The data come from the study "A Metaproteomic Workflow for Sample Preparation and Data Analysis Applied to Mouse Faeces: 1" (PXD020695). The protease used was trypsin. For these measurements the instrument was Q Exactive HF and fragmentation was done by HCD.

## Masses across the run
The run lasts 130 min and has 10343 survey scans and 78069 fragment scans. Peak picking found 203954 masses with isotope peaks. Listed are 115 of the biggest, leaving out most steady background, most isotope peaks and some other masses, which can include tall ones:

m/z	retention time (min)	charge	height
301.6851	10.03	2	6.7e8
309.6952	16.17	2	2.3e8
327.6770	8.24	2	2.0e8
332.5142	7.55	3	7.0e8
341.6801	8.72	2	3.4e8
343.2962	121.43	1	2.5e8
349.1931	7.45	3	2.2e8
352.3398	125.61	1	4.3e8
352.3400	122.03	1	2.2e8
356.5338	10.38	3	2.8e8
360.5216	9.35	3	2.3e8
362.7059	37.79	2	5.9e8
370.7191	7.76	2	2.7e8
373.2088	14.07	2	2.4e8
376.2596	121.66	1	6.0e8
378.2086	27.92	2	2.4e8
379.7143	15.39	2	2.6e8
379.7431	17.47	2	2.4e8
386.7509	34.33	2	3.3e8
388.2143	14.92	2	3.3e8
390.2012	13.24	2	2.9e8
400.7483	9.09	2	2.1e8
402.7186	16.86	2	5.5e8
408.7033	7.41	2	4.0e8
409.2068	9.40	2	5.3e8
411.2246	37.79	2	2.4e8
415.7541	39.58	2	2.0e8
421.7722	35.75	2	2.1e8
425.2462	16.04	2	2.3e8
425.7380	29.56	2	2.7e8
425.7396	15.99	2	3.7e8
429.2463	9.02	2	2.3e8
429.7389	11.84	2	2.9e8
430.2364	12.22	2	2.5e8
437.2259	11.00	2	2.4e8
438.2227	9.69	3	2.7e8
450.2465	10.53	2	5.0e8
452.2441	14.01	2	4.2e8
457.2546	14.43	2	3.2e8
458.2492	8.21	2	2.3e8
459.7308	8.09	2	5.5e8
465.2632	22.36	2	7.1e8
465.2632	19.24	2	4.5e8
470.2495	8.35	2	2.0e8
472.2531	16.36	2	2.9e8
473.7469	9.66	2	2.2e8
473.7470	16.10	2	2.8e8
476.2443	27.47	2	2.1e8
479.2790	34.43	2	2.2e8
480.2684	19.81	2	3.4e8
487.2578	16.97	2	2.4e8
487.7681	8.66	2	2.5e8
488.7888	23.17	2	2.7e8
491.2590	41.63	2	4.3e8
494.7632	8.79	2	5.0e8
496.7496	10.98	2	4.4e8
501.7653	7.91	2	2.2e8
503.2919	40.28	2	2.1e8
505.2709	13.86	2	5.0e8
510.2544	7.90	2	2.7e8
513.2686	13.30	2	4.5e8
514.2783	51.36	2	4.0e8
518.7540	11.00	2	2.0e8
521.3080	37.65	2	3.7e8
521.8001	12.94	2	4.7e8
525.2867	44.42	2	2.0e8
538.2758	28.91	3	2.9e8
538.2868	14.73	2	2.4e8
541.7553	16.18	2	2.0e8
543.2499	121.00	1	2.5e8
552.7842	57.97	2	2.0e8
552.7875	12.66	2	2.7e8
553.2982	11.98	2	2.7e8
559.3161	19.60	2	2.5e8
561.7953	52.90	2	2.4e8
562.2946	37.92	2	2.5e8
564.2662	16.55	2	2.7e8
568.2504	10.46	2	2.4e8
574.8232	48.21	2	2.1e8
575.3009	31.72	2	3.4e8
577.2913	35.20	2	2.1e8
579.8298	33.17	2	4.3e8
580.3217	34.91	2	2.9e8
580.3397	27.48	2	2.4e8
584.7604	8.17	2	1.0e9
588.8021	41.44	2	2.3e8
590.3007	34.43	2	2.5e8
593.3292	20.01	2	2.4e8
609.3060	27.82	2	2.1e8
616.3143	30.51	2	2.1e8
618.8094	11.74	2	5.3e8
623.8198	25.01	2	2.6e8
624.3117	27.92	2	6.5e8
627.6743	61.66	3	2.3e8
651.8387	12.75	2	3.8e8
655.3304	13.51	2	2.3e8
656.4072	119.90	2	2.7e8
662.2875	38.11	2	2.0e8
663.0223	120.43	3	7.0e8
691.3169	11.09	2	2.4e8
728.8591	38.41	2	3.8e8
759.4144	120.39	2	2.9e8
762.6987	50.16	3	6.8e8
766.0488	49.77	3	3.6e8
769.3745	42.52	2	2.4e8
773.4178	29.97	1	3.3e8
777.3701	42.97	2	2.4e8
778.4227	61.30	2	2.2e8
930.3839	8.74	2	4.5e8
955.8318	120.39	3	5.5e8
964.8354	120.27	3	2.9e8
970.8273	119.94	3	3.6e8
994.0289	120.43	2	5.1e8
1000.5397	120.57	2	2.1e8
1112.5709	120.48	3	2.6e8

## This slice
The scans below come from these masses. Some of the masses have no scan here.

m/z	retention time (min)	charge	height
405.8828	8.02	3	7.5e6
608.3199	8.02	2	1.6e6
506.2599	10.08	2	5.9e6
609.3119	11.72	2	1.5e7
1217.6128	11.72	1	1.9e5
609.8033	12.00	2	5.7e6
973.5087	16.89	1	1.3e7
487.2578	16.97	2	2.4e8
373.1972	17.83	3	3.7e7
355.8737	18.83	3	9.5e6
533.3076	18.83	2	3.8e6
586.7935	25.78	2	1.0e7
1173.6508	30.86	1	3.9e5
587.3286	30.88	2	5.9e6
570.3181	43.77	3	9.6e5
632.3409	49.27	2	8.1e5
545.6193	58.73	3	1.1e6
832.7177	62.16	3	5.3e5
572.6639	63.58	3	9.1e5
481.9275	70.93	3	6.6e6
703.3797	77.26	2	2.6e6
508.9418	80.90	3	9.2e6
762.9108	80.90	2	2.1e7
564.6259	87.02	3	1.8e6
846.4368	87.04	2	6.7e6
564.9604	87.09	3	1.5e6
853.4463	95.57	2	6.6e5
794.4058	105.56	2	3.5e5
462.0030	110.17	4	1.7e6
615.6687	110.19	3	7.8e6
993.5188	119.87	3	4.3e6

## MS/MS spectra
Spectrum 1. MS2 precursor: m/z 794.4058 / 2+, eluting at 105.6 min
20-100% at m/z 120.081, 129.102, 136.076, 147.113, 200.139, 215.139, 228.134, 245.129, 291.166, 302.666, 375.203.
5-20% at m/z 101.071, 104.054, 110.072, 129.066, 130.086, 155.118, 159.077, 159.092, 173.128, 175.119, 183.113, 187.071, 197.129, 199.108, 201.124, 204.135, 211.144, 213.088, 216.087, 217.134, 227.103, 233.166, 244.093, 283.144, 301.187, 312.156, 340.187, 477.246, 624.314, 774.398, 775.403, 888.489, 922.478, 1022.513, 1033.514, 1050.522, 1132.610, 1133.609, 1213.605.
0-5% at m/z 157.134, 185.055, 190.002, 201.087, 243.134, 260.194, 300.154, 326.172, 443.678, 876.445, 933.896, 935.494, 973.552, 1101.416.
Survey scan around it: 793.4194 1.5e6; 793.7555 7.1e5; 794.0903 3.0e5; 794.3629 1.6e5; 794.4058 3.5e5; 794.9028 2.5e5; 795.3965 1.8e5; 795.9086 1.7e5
Matched peaks: imm(Q) 101.07; imm(F) 120.08; y(1)-18 129.10; y(1)-17 130.09; imm(Y) 136.08; y(1) 147.11; imm(W) 159.09; a(2) 200.14; y(2) 204.14; b(2) 228.13; y(3) 291.17; b(3) 375.20; y(4) 477.25; y(5) 624.31; y(8) 922.48; y(9)-17 1033.51; y(10) 1213.61
Rank 1: NLFYQGQLFWSGK
Conf.: 0.99

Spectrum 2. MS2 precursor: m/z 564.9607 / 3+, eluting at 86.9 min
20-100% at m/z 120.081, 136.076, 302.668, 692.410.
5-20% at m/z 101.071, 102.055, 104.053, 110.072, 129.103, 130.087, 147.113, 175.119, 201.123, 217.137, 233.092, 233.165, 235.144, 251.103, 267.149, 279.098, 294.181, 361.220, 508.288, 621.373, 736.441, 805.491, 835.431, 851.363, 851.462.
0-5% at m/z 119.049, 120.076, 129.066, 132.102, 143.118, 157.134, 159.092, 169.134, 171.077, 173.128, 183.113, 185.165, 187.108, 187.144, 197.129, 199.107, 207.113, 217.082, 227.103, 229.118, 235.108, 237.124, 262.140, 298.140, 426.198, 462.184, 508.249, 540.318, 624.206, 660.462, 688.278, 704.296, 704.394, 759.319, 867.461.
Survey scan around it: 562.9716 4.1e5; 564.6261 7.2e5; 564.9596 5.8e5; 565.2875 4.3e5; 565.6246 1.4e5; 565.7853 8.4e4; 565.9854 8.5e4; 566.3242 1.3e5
Matched peaks: imm(Q) 101.07; imm(E) 102.06; imm(F) 120.08; y(1) 175.12; b(2) 217.08; int. PEA 298.14; y(3) 361.22; int. PEAQ 426.20; b(5) 462.18; y(4) 508.29; y(5) 621.37; b(7) 688.28; y(6) 692.41; b(8) 759.32; y(7) 805.49
Rank 1: TDTGSPEAQIALFSVR at M+1
Conf.: 0.99

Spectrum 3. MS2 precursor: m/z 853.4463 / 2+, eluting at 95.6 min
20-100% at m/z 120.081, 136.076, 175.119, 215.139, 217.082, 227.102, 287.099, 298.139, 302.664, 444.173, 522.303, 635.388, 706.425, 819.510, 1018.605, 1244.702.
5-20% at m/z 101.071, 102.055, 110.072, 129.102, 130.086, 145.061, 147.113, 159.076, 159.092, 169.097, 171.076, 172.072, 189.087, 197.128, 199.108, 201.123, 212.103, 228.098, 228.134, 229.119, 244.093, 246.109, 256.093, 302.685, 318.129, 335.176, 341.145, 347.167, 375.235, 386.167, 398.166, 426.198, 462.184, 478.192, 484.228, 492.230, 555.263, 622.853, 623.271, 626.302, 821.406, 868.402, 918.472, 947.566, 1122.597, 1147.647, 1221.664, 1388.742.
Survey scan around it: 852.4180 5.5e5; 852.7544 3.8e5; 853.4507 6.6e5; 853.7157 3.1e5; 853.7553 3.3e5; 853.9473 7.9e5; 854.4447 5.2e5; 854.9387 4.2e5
Matched peaks: none made
Rank 1: none found

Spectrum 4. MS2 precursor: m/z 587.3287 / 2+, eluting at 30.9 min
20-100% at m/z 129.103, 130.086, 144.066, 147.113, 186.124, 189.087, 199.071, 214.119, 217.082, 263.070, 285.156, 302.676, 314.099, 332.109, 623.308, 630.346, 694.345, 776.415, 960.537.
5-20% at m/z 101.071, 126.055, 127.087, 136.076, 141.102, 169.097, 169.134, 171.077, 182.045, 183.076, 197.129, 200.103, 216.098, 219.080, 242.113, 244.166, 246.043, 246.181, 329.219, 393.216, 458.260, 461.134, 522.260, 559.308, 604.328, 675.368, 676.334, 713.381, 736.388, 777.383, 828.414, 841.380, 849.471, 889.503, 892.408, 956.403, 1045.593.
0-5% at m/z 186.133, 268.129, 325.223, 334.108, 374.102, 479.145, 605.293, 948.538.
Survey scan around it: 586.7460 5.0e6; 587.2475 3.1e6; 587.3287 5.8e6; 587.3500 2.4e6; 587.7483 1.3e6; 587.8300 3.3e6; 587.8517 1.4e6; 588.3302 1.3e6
Matched peaks: imm(Q) 101.07; y(1)-18 129.10; y(1)-17 130.09; y(1) 147.11; a(2) 186.12; b(2) 214.12; b(3)-17 268.13; b(3) 285.16; y(5) 604.33; y(6) 675.37; y(7) 776.42; y(8) 889.50; y(9) 960.54
Rank 1: NVAITASQLEK
Conf.: 0.99
Probable second peptide in the scan: KPVILTDYPK (2+), giving y(2) 244.17; b(3) 325.22; y(4) 522.26; y(5) 623.31; y(6) 736.39; y(7) 849.47; y(8) 948.54; y(9) 1045.59

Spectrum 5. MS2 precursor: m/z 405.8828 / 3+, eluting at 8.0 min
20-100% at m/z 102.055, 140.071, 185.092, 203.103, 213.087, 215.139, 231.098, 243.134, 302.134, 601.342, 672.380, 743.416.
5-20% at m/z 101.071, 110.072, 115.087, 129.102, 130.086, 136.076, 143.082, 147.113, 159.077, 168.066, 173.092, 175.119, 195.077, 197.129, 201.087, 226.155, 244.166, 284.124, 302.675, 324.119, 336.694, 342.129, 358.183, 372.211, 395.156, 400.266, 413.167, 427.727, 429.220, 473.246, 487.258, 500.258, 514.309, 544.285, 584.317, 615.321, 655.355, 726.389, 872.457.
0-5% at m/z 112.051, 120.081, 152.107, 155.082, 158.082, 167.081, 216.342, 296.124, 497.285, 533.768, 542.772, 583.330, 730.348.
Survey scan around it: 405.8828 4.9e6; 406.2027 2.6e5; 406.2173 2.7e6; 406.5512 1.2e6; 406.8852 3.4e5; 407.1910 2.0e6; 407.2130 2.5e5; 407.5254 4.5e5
Matched peaks: imm(E) 102.06; int. AA-28 115.09; y(1)-18 129.10; y(1)-17 130.09; int. AA 143.08; y(1) 147.11; int. AS 159.08; int. EA-28 173.09; int. EA 201.09; int. ET-28 203.10; int. ET-18 213.09; a(2) 215.14; y(2)-18 226.16; int. ET 231.10; b(2) 243.13; y(2) 244.17; int. TEA-18 284.12; int. TEA 302.13; y(6)^2 336.69; int. SNR 358.18; y(7)^2 372.21; y(3) 400.27; y(8)-18^2 427.73; int. ASNR 429.22; y(9)^2 487.26; y(4)-17 497.29; y(4) 514.31; y(10)-18^2 542.77; y(5)-18 583.33; y(5)-17 584.32; y(5) 601.34; y(6)-17 655.36; y(6) 672.38; y(7)-17 726.39; y(7) 743.42; y(8) 872.46
Rank 1: LETEAASNRPK
Conf.: 0.99

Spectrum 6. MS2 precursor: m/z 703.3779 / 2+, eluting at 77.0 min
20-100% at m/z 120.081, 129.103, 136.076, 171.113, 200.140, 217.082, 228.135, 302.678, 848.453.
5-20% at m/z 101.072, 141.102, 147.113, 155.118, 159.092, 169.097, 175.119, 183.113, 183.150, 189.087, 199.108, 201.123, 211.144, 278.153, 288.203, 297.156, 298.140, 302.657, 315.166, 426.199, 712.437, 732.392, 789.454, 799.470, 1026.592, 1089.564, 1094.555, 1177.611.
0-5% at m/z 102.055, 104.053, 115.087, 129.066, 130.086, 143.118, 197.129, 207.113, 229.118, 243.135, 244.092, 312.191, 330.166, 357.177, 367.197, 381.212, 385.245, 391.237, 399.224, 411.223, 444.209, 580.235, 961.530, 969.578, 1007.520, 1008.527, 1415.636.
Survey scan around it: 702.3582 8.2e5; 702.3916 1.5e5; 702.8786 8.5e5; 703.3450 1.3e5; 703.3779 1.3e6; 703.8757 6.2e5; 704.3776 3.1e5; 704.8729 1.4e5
Matched peaks: int. AG-28 101.07; imm(E) 102.06; int. AG 129.07; y(1)-18 129.10; y(1)-17 130.09; imm(Y) 136.08; int. PA-28 141.10; y(1) 147.11; int. PA 169.10; int. IS-18 183.11; int. IP-28 183.15; int. SE-28 189.09; a(2) 200.14; int. IS 201.12; int. IP 211.14; int. SE 217.08; b(2) 228.14; int. EI 243.14; b(3)-18 297.16; b(3)-17 298.14; b(3) 315.17; int. ISE 330.17; y(3) 367.20; int. EIPA 411.22; b(4)-18 426.20; b(4) 444.21; y(8) 848.45; y(9) 961.53; y(11) 1177.61
Rank 1: NISEIPAELAGYK at M+1
Conf.: 0.99

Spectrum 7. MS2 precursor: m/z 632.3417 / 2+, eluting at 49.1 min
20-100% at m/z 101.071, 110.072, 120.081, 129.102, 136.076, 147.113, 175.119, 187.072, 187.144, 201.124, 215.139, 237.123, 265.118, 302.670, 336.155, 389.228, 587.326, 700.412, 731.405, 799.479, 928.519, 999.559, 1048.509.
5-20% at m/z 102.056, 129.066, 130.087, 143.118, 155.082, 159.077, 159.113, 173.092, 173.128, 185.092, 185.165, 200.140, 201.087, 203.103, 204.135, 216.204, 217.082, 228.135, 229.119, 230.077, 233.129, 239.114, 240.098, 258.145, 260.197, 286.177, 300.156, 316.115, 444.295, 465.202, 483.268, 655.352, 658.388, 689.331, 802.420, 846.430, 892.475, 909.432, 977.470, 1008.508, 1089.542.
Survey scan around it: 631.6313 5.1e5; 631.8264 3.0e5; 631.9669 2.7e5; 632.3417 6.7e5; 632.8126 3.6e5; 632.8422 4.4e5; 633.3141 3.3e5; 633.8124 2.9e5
Matched peaks: imm(Q) 101.07; imm(E) 102.06; imm(Y) 136.08; y(1) 175.12; a(2) 237.12; b(2) 265.12; int. AEV 300.16; b(3) 336.16; b(4) 465.20; y(5) 587.33; y(6) 700.41; y(7) 799.48; y(8) 928.52; y(9) 999.56
Rank 1: TYAEVIGNIQR
Conf.: 0.99

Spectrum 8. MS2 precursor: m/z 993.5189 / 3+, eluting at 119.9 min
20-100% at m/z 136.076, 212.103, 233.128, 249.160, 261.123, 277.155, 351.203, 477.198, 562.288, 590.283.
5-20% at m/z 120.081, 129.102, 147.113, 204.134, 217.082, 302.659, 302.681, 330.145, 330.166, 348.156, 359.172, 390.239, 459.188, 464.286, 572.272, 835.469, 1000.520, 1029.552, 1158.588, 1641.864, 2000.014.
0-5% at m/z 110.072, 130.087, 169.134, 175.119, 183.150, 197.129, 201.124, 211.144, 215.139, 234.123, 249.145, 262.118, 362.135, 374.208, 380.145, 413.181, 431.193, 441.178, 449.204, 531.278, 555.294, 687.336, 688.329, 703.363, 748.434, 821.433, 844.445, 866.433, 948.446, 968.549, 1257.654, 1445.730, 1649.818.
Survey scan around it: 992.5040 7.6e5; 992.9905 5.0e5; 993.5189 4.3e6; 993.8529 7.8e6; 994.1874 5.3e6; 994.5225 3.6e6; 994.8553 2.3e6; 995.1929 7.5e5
Matched peaks: imm(H) 110.07; imm(F) 120.08; y(1)-18 129.10; y(1)-17 130.09; imm(Y) 136.08; y(1) 147.11; int. PV-28 169.13; int. IP-28 183.15; int. PV 197.13; int. TV 201.12; y(2) 204.13; int. IP 211.14; int. PN 212.10; int. SE 217.08; int. PY-28 233.13; int. NF-28 234.12; a(2) 249.16; int. PY 261.12; int. NF 262.12; b(2) 277.16; int. PYS-18 330.15; int. SEI 330.17; int. PYS 348.16; y(3) 351.20; int. PNF 359.17; int. YSE-18 362.14; int. YIP 374.21; int. YSE 380.15; b(3) 390.24; y(4) 464.29; int. PYSE 477.20; int. PNFPV 555.29; int. PYSEI 590.28; int. PYSEIP 687.34; y(7) 748.43; y(16)^2 821.43; y(8) 835.47; b(7) 866.43; y(19)^2 1000.52; y(10) 1029.55; y(11) 1158.59; y(12) 1257.65; y(14) 1445.73; y(16) 1641.86; y(19) 2000.01
Rank 1: IYIPYSEIPNFPVSTVEGHSGNLIFGK
Conf.: 0.99

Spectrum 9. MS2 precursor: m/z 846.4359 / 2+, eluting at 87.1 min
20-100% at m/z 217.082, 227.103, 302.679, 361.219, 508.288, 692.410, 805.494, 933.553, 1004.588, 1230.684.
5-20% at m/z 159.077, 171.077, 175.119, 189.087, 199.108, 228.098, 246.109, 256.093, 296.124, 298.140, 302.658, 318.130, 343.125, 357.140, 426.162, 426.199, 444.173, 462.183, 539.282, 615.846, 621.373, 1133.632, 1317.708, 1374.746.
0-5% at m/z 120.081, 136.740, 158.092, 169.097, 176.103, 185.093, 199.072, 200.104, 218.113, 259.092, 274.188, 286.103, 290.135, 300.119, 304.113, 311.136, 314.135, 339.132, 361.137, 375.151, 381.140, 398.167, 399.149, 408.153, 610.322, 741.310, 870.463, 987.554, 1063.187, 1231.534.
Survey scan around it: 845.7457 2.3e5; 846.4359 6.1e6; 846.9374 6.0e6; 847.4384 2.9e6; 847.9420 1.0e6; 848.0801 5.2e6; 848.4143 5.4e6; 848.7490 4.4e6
Matched peaks: imm(F) 120.08; y(1)-17 158.09; int. TG 159.08; y(1) 175.12; int. SP 185.09; a(2) 189.09; b(2)-18 199.07; int. PE-28 199.11; int. AQ 200.10; b(2) 217.08; int. PE 227.10; int. TGS-18 228.10; int. TGS 246.11; y(2) 274.19; a(3) 290.14; int. SPE-18 296.12; int. PEA 298.14; b(3)-18 300.12; int. SPE 314.14; b(3) 318.13; b(4)-18 357.14; int. DTGS 361.14; y(3) 361.22; b(4) 375.15; int. PEAQ 426.20; b(5)-18 444.17; b(5) 462.18; y(4) 508.29; int. PEAQI 539.28; int. PEAQIA 610.32; y(11)^2 615.85; y(5) 621.37; y(6) 692.41; b(8)-18 741.31; y(7) 805.49; y(8) 933.55; y(9)-17 987.55; y(9) 1004.59; y(10) 1133.63; y(11) 1230.68; y(12) 1317.71; y(13) 1374.75
Rank 1: TDTGSPEAQIALFSVR
Conf.: 0.99

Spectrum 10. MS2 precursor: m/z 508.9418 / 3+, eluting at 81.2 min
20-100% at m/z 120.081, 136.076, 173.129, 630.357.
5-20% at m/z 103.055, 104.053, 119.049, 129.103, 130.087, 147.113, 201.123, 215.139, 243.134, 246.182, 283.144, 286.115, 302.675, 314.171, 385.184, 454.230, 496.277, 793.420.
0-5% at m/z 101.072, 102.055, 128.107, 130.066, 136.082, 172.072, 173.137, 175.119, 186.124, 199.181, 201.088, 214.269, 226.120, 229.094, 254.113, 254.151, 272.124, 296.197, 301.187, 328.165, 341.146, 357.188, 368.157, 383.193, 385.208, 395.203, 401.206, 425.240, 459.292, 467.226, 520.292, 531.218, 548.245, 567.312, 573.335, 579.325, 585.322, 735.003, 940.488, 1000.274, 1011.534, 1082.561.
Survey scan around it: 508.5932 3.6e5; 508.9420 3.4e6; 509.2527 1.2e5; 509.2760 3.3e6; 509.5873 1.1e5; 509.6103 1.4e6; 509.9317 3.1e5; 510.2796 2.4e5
Matched peaks: imm(E) 102.06; imm(F) 120.08; y(1)-18 129.10; y(1)-17 130.09; imm(Y) 136.08; y(1) 147.11; int. GN 172.07; y(3)^2 173.13; int. EA 201.09; b(2) 201.12; int. IE-28 215.14; int. NN 229.09; int. IE 243.13; y(2) 246.18; int. EAA-18 254.11; int. EAA 272.12; int. GNN 286.12; b(3)-18 296.20; int. IEA 314.17; int. FYG 368.16; int. GNNV 385.18; int. IEAA 385.21; b(4)-18 425.24; y(4) 459.29; b(5)-18 496.28; b(6)-18 567.31; y(5) 573.34; b(6) 585.32; y(6) 630.36; y(7) 793.42; y(8) 940.49; y(9) 1011.53; y(10) 1082.56
Rank 1: SIIEAAFYGNNVVK
Conf.: 0.99

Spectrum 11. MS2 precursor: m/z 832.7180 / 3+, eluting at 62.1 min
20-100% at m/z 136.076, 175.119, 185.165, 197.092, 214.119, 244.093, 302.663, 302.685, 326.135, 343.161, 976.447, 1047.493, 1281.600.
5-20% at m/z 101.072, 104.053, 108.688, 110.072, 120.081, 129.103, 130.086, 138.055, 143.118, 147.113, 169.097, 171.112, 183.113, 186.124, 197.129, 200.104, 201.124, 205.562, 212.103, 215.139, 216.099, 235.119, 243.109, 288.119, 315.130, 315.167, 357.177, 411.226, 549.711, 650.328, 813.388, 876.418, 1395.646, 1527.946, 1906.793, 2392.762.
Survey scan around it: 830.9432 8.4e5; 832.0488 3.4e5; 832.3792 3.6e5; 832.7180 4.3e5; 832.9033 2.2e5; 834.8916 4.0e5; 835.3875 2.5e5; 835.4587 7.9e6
Matched peaks: imm(Q) 101.07; imm(H) 110.07; imm(F) 120.08; imm(Y) 136.08; y(1) 175.12; a(2) 186.12; b(2)-17 197.09; int. AQ 200.10; int. NP 212.10; b(2) 214.12; int. NE-28 216.10; int. PH 235.12; int. NE 244.09; int. AQD 315.13; a(3) 315.17; b(3)-17 326.14; b(3) 343.16; int. NEI 357.18; y(5) 650.33; y(6) 813.39; y(7) 976.45; y(8) 1047.49; y(10) 1281.60; y(11) 1395.65
Rank 1: VNEIAQDVDDNPHAYYFEQAR at M+2
Conf.: 0.90

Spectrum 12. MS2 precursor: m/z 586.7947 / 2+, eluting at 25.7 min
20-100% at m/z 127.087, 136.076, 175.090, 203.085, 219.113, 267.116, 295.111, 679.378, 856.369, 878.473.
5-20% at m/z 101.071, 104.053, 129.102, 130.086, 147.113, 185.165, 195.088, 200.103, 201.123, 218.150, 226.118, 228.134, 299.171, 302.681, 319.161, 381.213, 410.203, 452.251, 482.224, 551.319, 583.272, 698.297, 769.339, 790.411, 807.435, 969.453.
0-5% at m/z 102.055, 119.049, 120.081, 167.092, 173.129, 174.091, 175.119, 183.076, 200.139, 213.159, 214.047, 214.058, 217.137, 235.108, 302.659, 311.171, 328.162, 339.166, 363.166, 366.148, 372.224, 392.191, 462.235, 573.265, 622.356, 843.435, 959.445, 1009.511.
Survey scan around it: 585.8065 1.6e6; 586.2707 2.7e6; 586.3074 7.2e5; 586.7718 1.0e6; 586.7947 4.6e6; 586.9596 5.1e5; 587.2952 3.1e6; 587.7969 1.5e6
Matched peaks: imm(Q) 101.07; imm(M) 104.05; y(1)-18 129.10; y(1)-17 130.09; imm(Y) 136.08; y(1) 147.11; int. MA-28 175.09; int. AQ 200.10; y(2)-18 200.14; y(2)-17 201.12; int. MA 203.09; y(2) 218.15; int. GAV 228.13; int. AY 235.11; a(2) 267.12; b(2) 295.11; int. GAVA 299.17; int. AQGA 328.16; b(3) 366.15; y(3) 381.21; y(4) 452.25; y(5) 551.32; y(6) 622.36; y(7) 679.38; y(8)-17 790.41; y(8) 807.44; y(9) 878.47; y(10) 1009.51
Rank 1: YMAQGAVAYAK
Conf.: 0.75

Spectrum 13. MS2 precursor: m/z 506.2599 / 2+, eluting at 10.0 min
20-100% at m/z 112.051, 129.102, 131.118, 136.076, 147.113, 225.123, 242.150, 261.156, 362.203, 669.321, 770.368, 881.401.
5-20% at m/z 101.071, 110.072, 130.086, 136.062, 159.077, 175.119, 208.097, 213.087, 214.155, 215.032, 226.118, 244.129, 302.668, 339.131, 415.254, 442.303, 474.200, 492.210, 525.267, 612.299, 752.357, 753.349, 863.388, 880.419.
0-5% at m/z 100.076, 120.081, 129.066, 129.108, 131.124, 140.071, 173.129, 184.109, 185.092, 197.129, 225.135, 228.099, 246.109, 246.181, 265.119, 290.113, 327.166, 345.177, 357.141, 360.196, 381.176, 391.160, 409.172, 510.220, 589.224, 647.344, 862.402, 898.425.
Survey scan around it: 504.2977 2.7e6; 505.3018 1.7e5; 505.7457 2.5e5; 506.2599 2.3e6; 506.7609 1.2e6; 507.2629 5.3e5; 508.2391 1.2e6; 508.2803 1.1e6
Matched peaks: imm(Q) 101.07; y(1)-18 129.10; y(1)-17 130.09; imm(Y) 136.08; y(1) 147.11; int. TG 159.08; a(2) 214.16; b(2)-17 225.12; int. TGS-18 228.10; b(2) 242.15; y(2)-17 244.13; int. TGS 246.11; y(2) 261.16; int. YT 265.12; y(3)-17 345.18; y(3) 362.20; int. TGSY 409.17; y(4) 525.27; y(5) 612.30; y(6) 669.32; y(7)-18 752.36; y(7)-17 753.35; y(7) 770.37; y(8)-18 880.42; y(8)-17 881.40; y(8) 898.43
Rank 1: IQTGSYTNK
Conf.: 0.99

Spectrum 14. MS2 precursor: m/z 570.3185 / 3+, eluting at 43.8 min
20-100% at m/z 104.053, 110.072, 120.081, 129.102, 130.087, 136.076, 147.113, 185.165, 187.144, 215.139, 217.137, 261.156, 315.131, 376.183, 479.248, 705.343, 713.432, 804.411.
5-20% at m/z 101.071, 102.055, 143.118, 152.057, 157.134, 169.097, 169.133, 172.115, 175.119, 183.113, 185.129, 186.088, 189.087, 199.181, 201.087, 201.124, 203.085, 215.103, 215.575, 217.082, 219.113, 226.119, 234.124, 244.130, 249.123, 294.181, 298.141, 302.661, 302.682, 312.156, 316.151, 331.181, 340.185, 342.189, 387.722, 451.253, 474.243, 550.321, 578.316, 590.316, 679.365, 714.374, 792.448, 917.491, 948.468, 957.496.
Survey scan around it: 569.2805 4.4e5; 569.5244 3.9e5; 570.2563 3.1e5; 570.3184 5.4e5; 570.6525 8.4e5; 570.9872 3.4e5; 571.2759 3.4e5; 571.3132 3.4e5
Matched peaks: imm(H) 110.07; y(1)-18 129.10; y(1)-17 130.09; y(1) 147.11; y(2)-17 244.13; y(2) 261.16; int. VDT-18 298.14; int. VDT 316.15; b(6)-18^2 331.18; b(6)^2 340.19; b(3) 342.19; y(3) 376.18; b(7)-18^2 387.72; a(4) 451.25; b(4) 479.25; a(5) 550.32; b(5) 578.32; y(5) 590.32; b(6) 679.37; y(6) 705.34; b(7) 792.45; y(7) 804.41; y(8) 917.49
Rank 1: RANHVTLIVDTIDNK
Conf.: 0.99

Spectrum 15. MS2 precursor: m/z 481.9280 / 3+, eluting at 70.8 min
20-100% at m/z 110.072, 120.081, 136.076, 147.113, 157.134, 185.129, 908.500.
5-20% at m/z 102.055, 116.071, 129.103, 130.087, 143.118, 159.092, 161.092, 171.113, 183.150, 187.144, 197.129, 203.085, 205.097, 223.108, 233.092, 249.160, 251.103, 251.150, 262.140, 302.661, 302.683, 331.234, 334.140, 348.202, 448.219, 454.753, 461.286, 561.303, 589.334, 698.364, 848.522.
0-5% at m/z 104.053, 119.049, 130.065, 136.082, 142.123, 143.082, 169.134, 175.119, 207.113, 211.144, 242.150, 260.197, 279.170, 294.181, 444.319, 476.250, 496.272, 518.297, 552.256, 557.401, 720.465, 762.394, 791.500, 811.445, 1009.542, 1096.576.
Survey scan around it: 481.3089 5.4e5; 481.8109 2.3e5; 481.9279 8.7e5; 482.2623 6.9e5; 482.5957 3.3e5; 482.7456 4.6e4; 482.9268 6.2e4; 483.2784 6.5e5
Matched peaks: imm(H) 110.07; y(1)-18 129.10; y(1)-17 130.09; imm(Y) 136.08; y(1) 147.11; a(2) 157.13; imm(W) 159.09; int. PI-28 183.15; b(2) 185.13; int. PI 211.14; int. YS-28 223.11; int. YS-18 233.09; int. YS 251.10; int. IH 251.15; y(2) 262.14; int. PIH 348.20; y(3) 448.22; y(7)^2 454.75; int. PIHI 461.29; parent-17^3 476.25; y(8)-18^2 496.27; int. HIWD 552.26; y(4) 561.30; y(5) 698.36; int. PIHIWD 762.39; y(6) 811.45; y(7) 908.50; y(8) 1009.54; y(9) 1096.58
Rank 1: ALYSTPIHIWDK
Conf.: 0.99

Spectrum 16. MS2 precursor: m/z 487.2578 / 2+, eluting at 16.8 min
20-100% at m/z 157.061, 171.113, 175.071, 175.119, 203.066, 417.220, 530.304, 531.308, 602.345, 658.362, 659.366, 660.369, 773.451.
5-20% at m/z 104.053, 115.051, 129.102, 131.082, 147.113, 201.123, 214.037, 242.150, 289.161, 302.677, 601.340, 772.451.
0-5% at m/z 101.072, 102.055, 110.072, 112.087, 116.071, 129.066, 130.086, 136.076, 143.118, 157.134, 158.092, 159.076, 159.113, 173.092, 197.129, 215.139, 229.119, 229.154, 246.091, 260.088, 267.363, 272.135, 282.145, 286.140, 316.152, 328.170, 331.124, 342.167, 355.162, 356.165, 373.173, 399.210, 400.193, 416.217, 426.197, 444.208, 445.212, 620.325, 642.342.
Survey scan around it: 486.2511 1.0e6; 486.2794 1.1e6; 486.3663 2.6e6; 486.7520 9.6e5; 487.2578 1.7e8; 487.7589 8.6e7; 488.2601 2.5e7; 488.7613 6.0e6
Matched peaks: imm(Q) 101.07; imm(R-17) 112.09; y(1)-17 158.09; a(2) 175.07; y(1) 175.12; b(2) 203.07; int. LGA 242.15; y(2)-17 272.14; int. DLG 286.14; y(2) 289.16; b(3) 316.15; b(4)-18 355.16; b(4) 373.17; y(3)-18 399.21; y(3)-17 400.19; a(5) 416.22; y(3) 417.22; b(5)-18 426.20; b(5) 444.21; y(4) 530.30; y(5) 601.34; y(6) 658.36
Rank 1: SDLGALQNR
Conf.: 0.99

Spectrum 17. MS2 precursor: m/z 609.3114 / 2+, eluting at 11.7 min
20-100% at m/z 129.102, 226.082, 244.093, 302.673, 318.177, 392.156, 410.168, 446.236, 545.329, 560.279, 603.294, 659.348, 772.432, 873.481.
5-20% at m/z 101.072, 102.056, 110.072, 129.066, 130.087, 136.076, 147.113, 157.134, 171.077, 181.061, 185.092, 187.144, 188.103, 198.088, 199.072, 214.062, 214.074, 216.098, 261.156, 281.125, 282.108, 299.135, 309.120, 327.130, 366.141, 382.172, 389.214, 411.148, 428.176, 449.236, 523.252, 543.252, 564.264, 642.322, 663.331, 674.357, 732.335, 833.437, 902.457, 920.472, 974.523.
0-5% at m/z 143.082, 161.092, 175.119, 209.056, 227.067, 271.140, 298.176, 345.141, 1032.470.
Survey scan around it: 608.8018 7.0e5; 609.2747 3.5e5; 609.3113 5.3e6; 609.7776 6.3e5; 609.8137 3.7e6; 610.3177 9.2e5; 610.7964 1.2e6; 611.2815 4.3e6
Matched peaks: int. GA-28 101.07; a(1) 102.06; int. GA 129.07; y(1)-18 129.10; y(1)-17 130.09; y(1) 147.11; a(2) 216.10; b(2)-18 226.08; b(2)-17 227.07; b(2) 244.09; y(2) 261.16; int. VNG 271.14; y(3) 318.18; b(3)-18 327.13; b(3) 345.14; y(4) 389.21; b(4)-18 428.18; y(5) 446.24; y(6)-17 543.25; y(6) 560.28; y(7)-17 642.32; y(7) 659.35; y(8) 772.43; y(9) 873.48; y(10) 974.52
Rank 1: ENTTIVNGAGNK
Conf.: 0.99

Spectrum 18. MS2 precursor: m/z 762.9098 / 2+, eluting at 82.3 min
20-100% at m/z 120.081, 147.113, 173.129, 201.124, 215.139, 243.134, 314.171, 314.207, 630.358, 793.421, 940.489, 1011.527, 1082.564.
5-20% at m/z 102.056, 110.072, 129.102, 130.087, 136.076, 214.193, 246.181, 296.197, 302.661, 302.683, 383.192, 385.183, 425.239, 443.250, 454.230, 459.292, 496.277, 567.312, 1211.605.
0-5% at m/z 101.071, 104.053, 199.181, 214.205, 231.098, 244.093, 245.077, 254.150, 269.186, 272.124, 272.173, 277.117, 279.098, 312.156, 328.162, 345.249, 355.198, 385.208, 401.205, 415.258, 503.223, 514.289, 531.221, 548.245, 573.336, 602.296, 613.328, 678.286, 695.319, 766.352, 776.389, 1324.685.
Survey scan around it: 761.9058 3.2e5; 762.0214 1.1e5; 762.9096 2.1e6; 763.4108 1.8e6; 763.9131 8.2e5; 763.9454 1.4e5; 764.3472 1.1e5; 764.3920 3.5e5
Same neutral mass as scan 10, at another charge. The peaks in common include that scan's y(2), y(4), y(5), y(6), y(7), y(8), y(9) and y(10).
Matched peaks: imm(E) 102.06; imm(F) 120.08; y(1)-18 129.10; y(1)-17 130.09; imm(Y) 136.08; y(1) 147.11; a(2) 173.13; b(2) 201.12; int. IE-28 215.14; int. IE 243.13; y(2) 246.18; int. EAA 272.12; b(3)-18 296.20; int. IEA 314.17; b(3) 314.21; int. NNV 328.16; y(3) 345.25; int. GNNV 385.18; int. IEAA 385.21; a(4) 415.26; b(4)-18 425.24; b(4) 443.25; y(4) 459.29; b(5)-18 496.28; b(5) 514.29; b(6)-18 567.31; y(5) 573.34; y(6)-17 613.33; y(6) 630.36; y(7)-17 776.39; y(7) 793.42; y(8) 940.49; y(9) 1011.53; y(10) 1082.56; y(11) 1211.61; y(12) 1324.69
Rank 1: SIIEAAFYGNNVVK
Conf.: 0.99

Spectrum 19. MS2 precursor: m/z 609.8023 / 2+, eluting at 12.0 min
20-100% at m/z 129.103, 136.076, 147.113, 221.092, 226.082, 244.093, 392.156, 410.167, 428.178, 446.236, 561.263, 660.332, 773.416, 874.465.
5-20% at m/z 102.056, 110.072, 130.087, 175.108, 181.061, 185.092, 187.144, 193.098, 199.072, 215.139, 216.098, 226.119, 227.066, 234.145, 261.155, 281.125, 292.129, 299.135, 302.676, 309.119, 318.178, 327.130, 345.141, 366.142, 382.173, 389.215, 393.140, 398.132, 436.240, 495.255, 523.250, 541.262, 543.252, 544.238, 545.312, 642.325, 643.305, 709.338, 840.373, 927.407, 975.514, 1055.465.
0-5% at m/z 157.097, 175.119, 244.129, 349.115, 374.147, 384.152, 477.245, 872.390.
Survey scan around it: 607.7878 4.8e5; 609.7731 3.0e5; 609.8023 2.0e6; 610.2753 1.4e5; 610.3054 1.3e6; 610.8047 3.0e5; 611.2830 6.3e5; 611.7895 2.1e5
Relative to scan 17, the neutral mass is about 0.98 Da heavier. The peaks in common include that scan's b(2), b(3), y(1), y(2), y(3), y(4) and y(5). Moved by the same mass: that scan's y(6) to 561.26, y(7) to 660.33, y(8) to 773.42, y(9) to 874.47, y(10) to 975.51.
Matched peaks: a(1) 102.06; y(1)-18 129.10; y(1)-17 130.09; y(1) 147.11; int. TI-28 187.14; int. TI 215.14; a(2) 216.10; b(2)-18 226.08; b(2)-17 227.07; b(2) 244.09; y(2)-17 244.13; y(2) 261.16; y(3) 318.18; b(3)-18 327.13; b(3) 345.14; y(4) 389.22; b(4)-18 428.18; y(5) 446.24; b(5)-18 541.26; y(6)-17 544.24; y(6) 561.26; y(7)-17 643.31; y(7) 660.33; y(8) 773.42; y(9) 874.47; y(10) 975.51; b(11)-17 1055.47
Rank 1: ENTTIVN[Deamidated]GAGNK
Conf.: 0.99

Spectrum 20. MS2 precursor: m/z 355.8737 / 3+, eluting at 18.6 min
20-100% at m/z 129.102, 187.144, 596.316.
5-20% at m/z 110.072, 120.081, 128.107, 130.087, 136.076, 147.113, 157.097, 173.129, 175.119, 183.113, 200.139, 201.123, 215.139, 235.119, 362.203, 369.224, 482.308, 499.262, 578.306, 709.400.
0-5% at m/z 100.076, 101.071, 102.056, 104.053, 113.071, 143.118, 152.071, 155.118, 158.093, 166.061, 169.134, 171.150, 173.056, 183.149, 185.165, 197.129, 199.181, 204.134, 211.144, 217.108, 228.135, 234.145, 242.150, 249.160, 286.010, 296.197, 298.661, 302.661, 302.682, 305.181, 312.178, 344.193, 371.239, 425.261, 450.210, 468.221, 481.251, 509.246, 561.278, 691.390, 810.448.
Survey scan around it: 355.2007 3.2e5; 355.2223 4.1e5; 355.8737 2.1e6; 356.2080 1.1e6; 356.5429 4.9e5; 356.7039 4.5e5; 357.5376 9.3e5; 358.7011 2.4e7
Matched peaks: imm(H) 110.07; a(2) 129.10; y(1)-17 130.09; y(1) 147.11; b(2) 157.10; int. VT-28 173.13; int. VT-18 183.11; int. LP-28 183.15; int. TL-28 187.14; int. TL-18 197.13; int. VT 201.12; y(2) 204.13; int. LP 211.14; int. TL 215.14; int. PH 235.12; y(6)^2 298.66; y(3) 305.18; y(4)-18 344.19; y(4) 362.20; int. PHGTG 450.21; y(5)-18 481.25; y(5) 499.26; y(6)-18 578.31; y(6) 596.32; y(7)-18 691.39; y(7) 709.40; y(8) 810.45
Rank 1: GVVTLPHGTGK
Conf.: 0.99

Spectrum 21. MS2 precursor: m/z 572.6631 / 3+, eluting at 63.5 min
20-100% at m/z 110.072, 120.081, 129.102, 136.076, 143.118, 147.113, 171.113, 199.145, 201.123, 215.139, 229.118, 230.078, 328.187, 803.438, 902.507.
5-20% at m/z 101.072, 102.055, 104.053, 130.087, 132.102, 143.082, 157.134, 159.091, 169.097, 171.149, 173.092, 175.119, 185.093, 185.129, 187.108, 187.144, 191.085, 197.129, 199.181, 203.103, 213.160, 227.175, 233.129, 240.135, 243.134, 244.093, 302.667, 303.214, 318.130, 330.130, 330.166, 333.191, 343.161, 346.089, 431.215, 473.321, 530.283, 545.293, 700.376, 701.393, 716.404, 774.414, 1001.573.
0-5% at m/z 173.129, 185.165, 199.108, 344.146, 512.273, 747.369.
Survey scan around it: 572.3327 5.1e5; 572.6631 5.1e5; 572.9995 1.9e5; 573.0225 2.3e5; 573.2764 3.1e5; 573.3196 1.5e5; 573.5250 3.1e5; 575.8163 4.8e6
Matched peaks: imm(Q) 101.07; y(1)-18 129.10; y(1)-17 130.09; a(2) 143.12; y(1) 147.11; b(2) 171.11; y(2) 303.21; int. TTD 318.13; int. DLV 328.19; int. TDL 330.17; int. ITTD 431.22; y(4) 473.32; y(6) 716.40; y(7) 803.44; y(8) 902.51; y(9) 1001.57
Rank 1: GLITTDLVVSQDAVRK at M+1
Conf.: 0.99

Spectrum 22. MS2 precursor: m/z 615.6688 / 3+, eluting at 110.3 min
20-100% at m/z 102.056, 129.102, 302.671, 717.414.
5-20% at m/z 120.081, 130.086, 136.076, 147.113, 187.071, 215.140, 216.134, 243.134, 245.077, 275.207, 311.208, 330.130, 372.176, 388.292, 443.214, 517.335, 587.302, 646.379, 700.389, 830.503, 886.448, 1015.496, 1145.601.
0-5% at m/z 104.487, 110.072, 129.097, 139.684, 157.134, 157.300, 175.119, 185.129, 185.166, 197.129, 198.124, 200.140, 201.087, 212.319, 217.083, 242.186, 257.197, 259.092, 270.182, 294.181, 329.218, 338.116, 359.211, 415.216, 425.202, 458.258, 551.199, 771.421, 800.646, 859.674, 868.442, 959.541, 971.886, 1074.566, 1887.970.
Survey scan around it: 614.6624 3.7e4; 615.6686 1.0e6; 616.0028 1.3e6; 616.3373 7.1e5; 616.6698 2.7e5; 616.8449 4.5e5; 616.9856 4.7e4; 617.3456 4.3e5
Matched peaks: imm(E) 102.06; y(1)-18 129.10; y(1)-17 130.09; y(1) 147.11; int. LA-28 157.13; int. LA 185.13; int. AD 187.07; b(2)-18 198.12; int. AE 201.09; int. LE-28 215.14; b(2) 216.13; int. DE-28 217.08; int. KL 242.19; int. LE 243.13; int. DE 245.08; y(2)-18 257.20; int. EE 259.09; y(2) 275.21; b(3)-18 311.21; b(3) 329.22; int. AEE 330.13; y(6)^2 359.21; int. LEE 372.18; y(3) 388.29; int. EELA 443.21; b(4) 458.26; y(4) 517.34; b(5) 587.30; y(5) 646.38; b(6) 700.39; y(6) 717.41; b(7) 771.42; y(7) 830.50; b(8)-18 868.44; b(8) 886.45; y(8) 959.54; b(9) 1015.50; y(9) 1074.57; y(10) 1145.60
Rank 1: SKLEELADEIAEEIKK
Conf.: 0.99

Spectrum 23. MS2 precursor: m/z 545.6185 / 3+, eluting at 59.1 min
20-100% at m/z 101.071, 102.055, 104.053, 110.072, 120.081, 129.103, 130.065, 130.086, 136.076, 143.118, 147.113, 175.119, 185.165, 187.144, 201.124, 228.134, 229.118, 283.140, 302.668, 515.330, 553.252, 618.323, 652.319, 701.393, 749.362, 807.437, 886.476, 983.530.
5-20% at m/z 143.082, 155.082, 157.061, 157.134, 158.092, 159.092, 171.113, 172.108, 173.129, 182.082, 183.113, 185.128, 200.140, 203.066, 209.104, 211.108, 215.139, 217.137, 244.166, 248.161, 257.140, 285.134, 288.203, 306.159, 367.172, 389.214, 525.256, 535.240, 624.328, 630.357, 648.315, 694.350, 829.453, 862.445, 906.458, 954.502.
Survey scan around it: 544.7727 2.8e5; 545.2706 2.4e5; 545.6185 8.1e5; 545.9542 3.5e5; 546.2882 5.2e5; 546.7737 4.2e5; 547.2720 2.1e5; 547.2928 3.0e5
Matched peaks: imm(Q) 101.07; imm(H) 110.07; y(1)-17 158.09; imm(W) 159.09; y(1) 175.12; b(2) 209.10; int. PGQ 283.14; y(2) 288.20; b(4) 367.17; y(4) 515.33; a(5) 525.26; b(5)-18 535.24; b(5) 553.25; a(6) 624.33; y(5) 630.36; b(6) 652.32; y(6) 701.39; y(7) 829.45; y(8) 886.48; y(9) 983.53
Rank 1: HAGTWVPGQADNLLR
Conf.: 0.99

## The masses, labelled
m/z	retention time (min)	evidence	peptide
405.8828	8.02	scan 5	LETEAASNRPK
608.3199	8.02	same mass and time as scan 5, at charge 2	LETEAASNRPK
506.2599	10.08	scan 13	IQTGSYTNK
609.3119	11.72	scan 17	ENTTIVNGAGNK
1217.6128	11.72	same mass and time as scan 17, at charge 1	ENTTIVNGAGNK
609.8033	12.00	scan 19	ENTTIVN[Deamidated]GAGNK
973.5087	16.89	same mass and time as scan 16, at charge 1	SDLGALQNR
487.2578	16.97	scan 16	SDLGALQNR
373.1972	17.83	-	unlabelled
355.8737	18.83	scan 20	GVVTLPHGTGK
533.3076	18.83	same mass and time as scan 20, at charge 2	GVVTLPHGTGK
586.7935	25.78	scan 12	YMAQGAVAYAK (uncertain)
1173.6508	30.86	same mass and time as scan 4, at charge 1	NVAITASQLEK
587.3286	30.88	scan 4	NVAITASQLEK
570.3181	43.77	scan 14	RANHVTLIVDTIDNK
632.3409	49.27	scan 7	TYAEVIGNIQR
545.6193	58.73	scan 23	HAGTWVPGQADNLLR
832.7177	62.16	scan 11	VNEIAQDVDDNPHAYYFEQAR at M+2
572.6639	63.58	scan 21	GLITTDLVVSQDAVRK at M+1
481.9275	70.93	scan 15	ALYSTPIHIWDK
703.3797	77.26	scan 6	NISEIPAELAGYK at M+1
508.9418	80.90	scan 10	SIIEAAFYGNNVVK
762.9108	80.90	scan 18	SIIEAAFYGNNVVK
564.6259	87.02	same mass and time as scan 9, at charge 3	TDTGSPEAQIALFSVR
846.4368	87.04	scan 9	TDTGSPEAQIALFSVR
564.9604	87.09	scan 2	TDTGSPEAQIALFSVR at M+1
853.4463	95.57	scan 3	unlabelled
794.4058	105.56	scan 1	NLFYQGQLFWSGK
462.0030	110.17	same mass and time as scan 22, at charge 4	SKLEELADEIAEEIKK
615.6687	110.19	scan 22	SKLEELADEIAEEIKK
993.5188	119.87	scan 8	IYIPYSEIPNFPVSTVEGHSGNLIFGK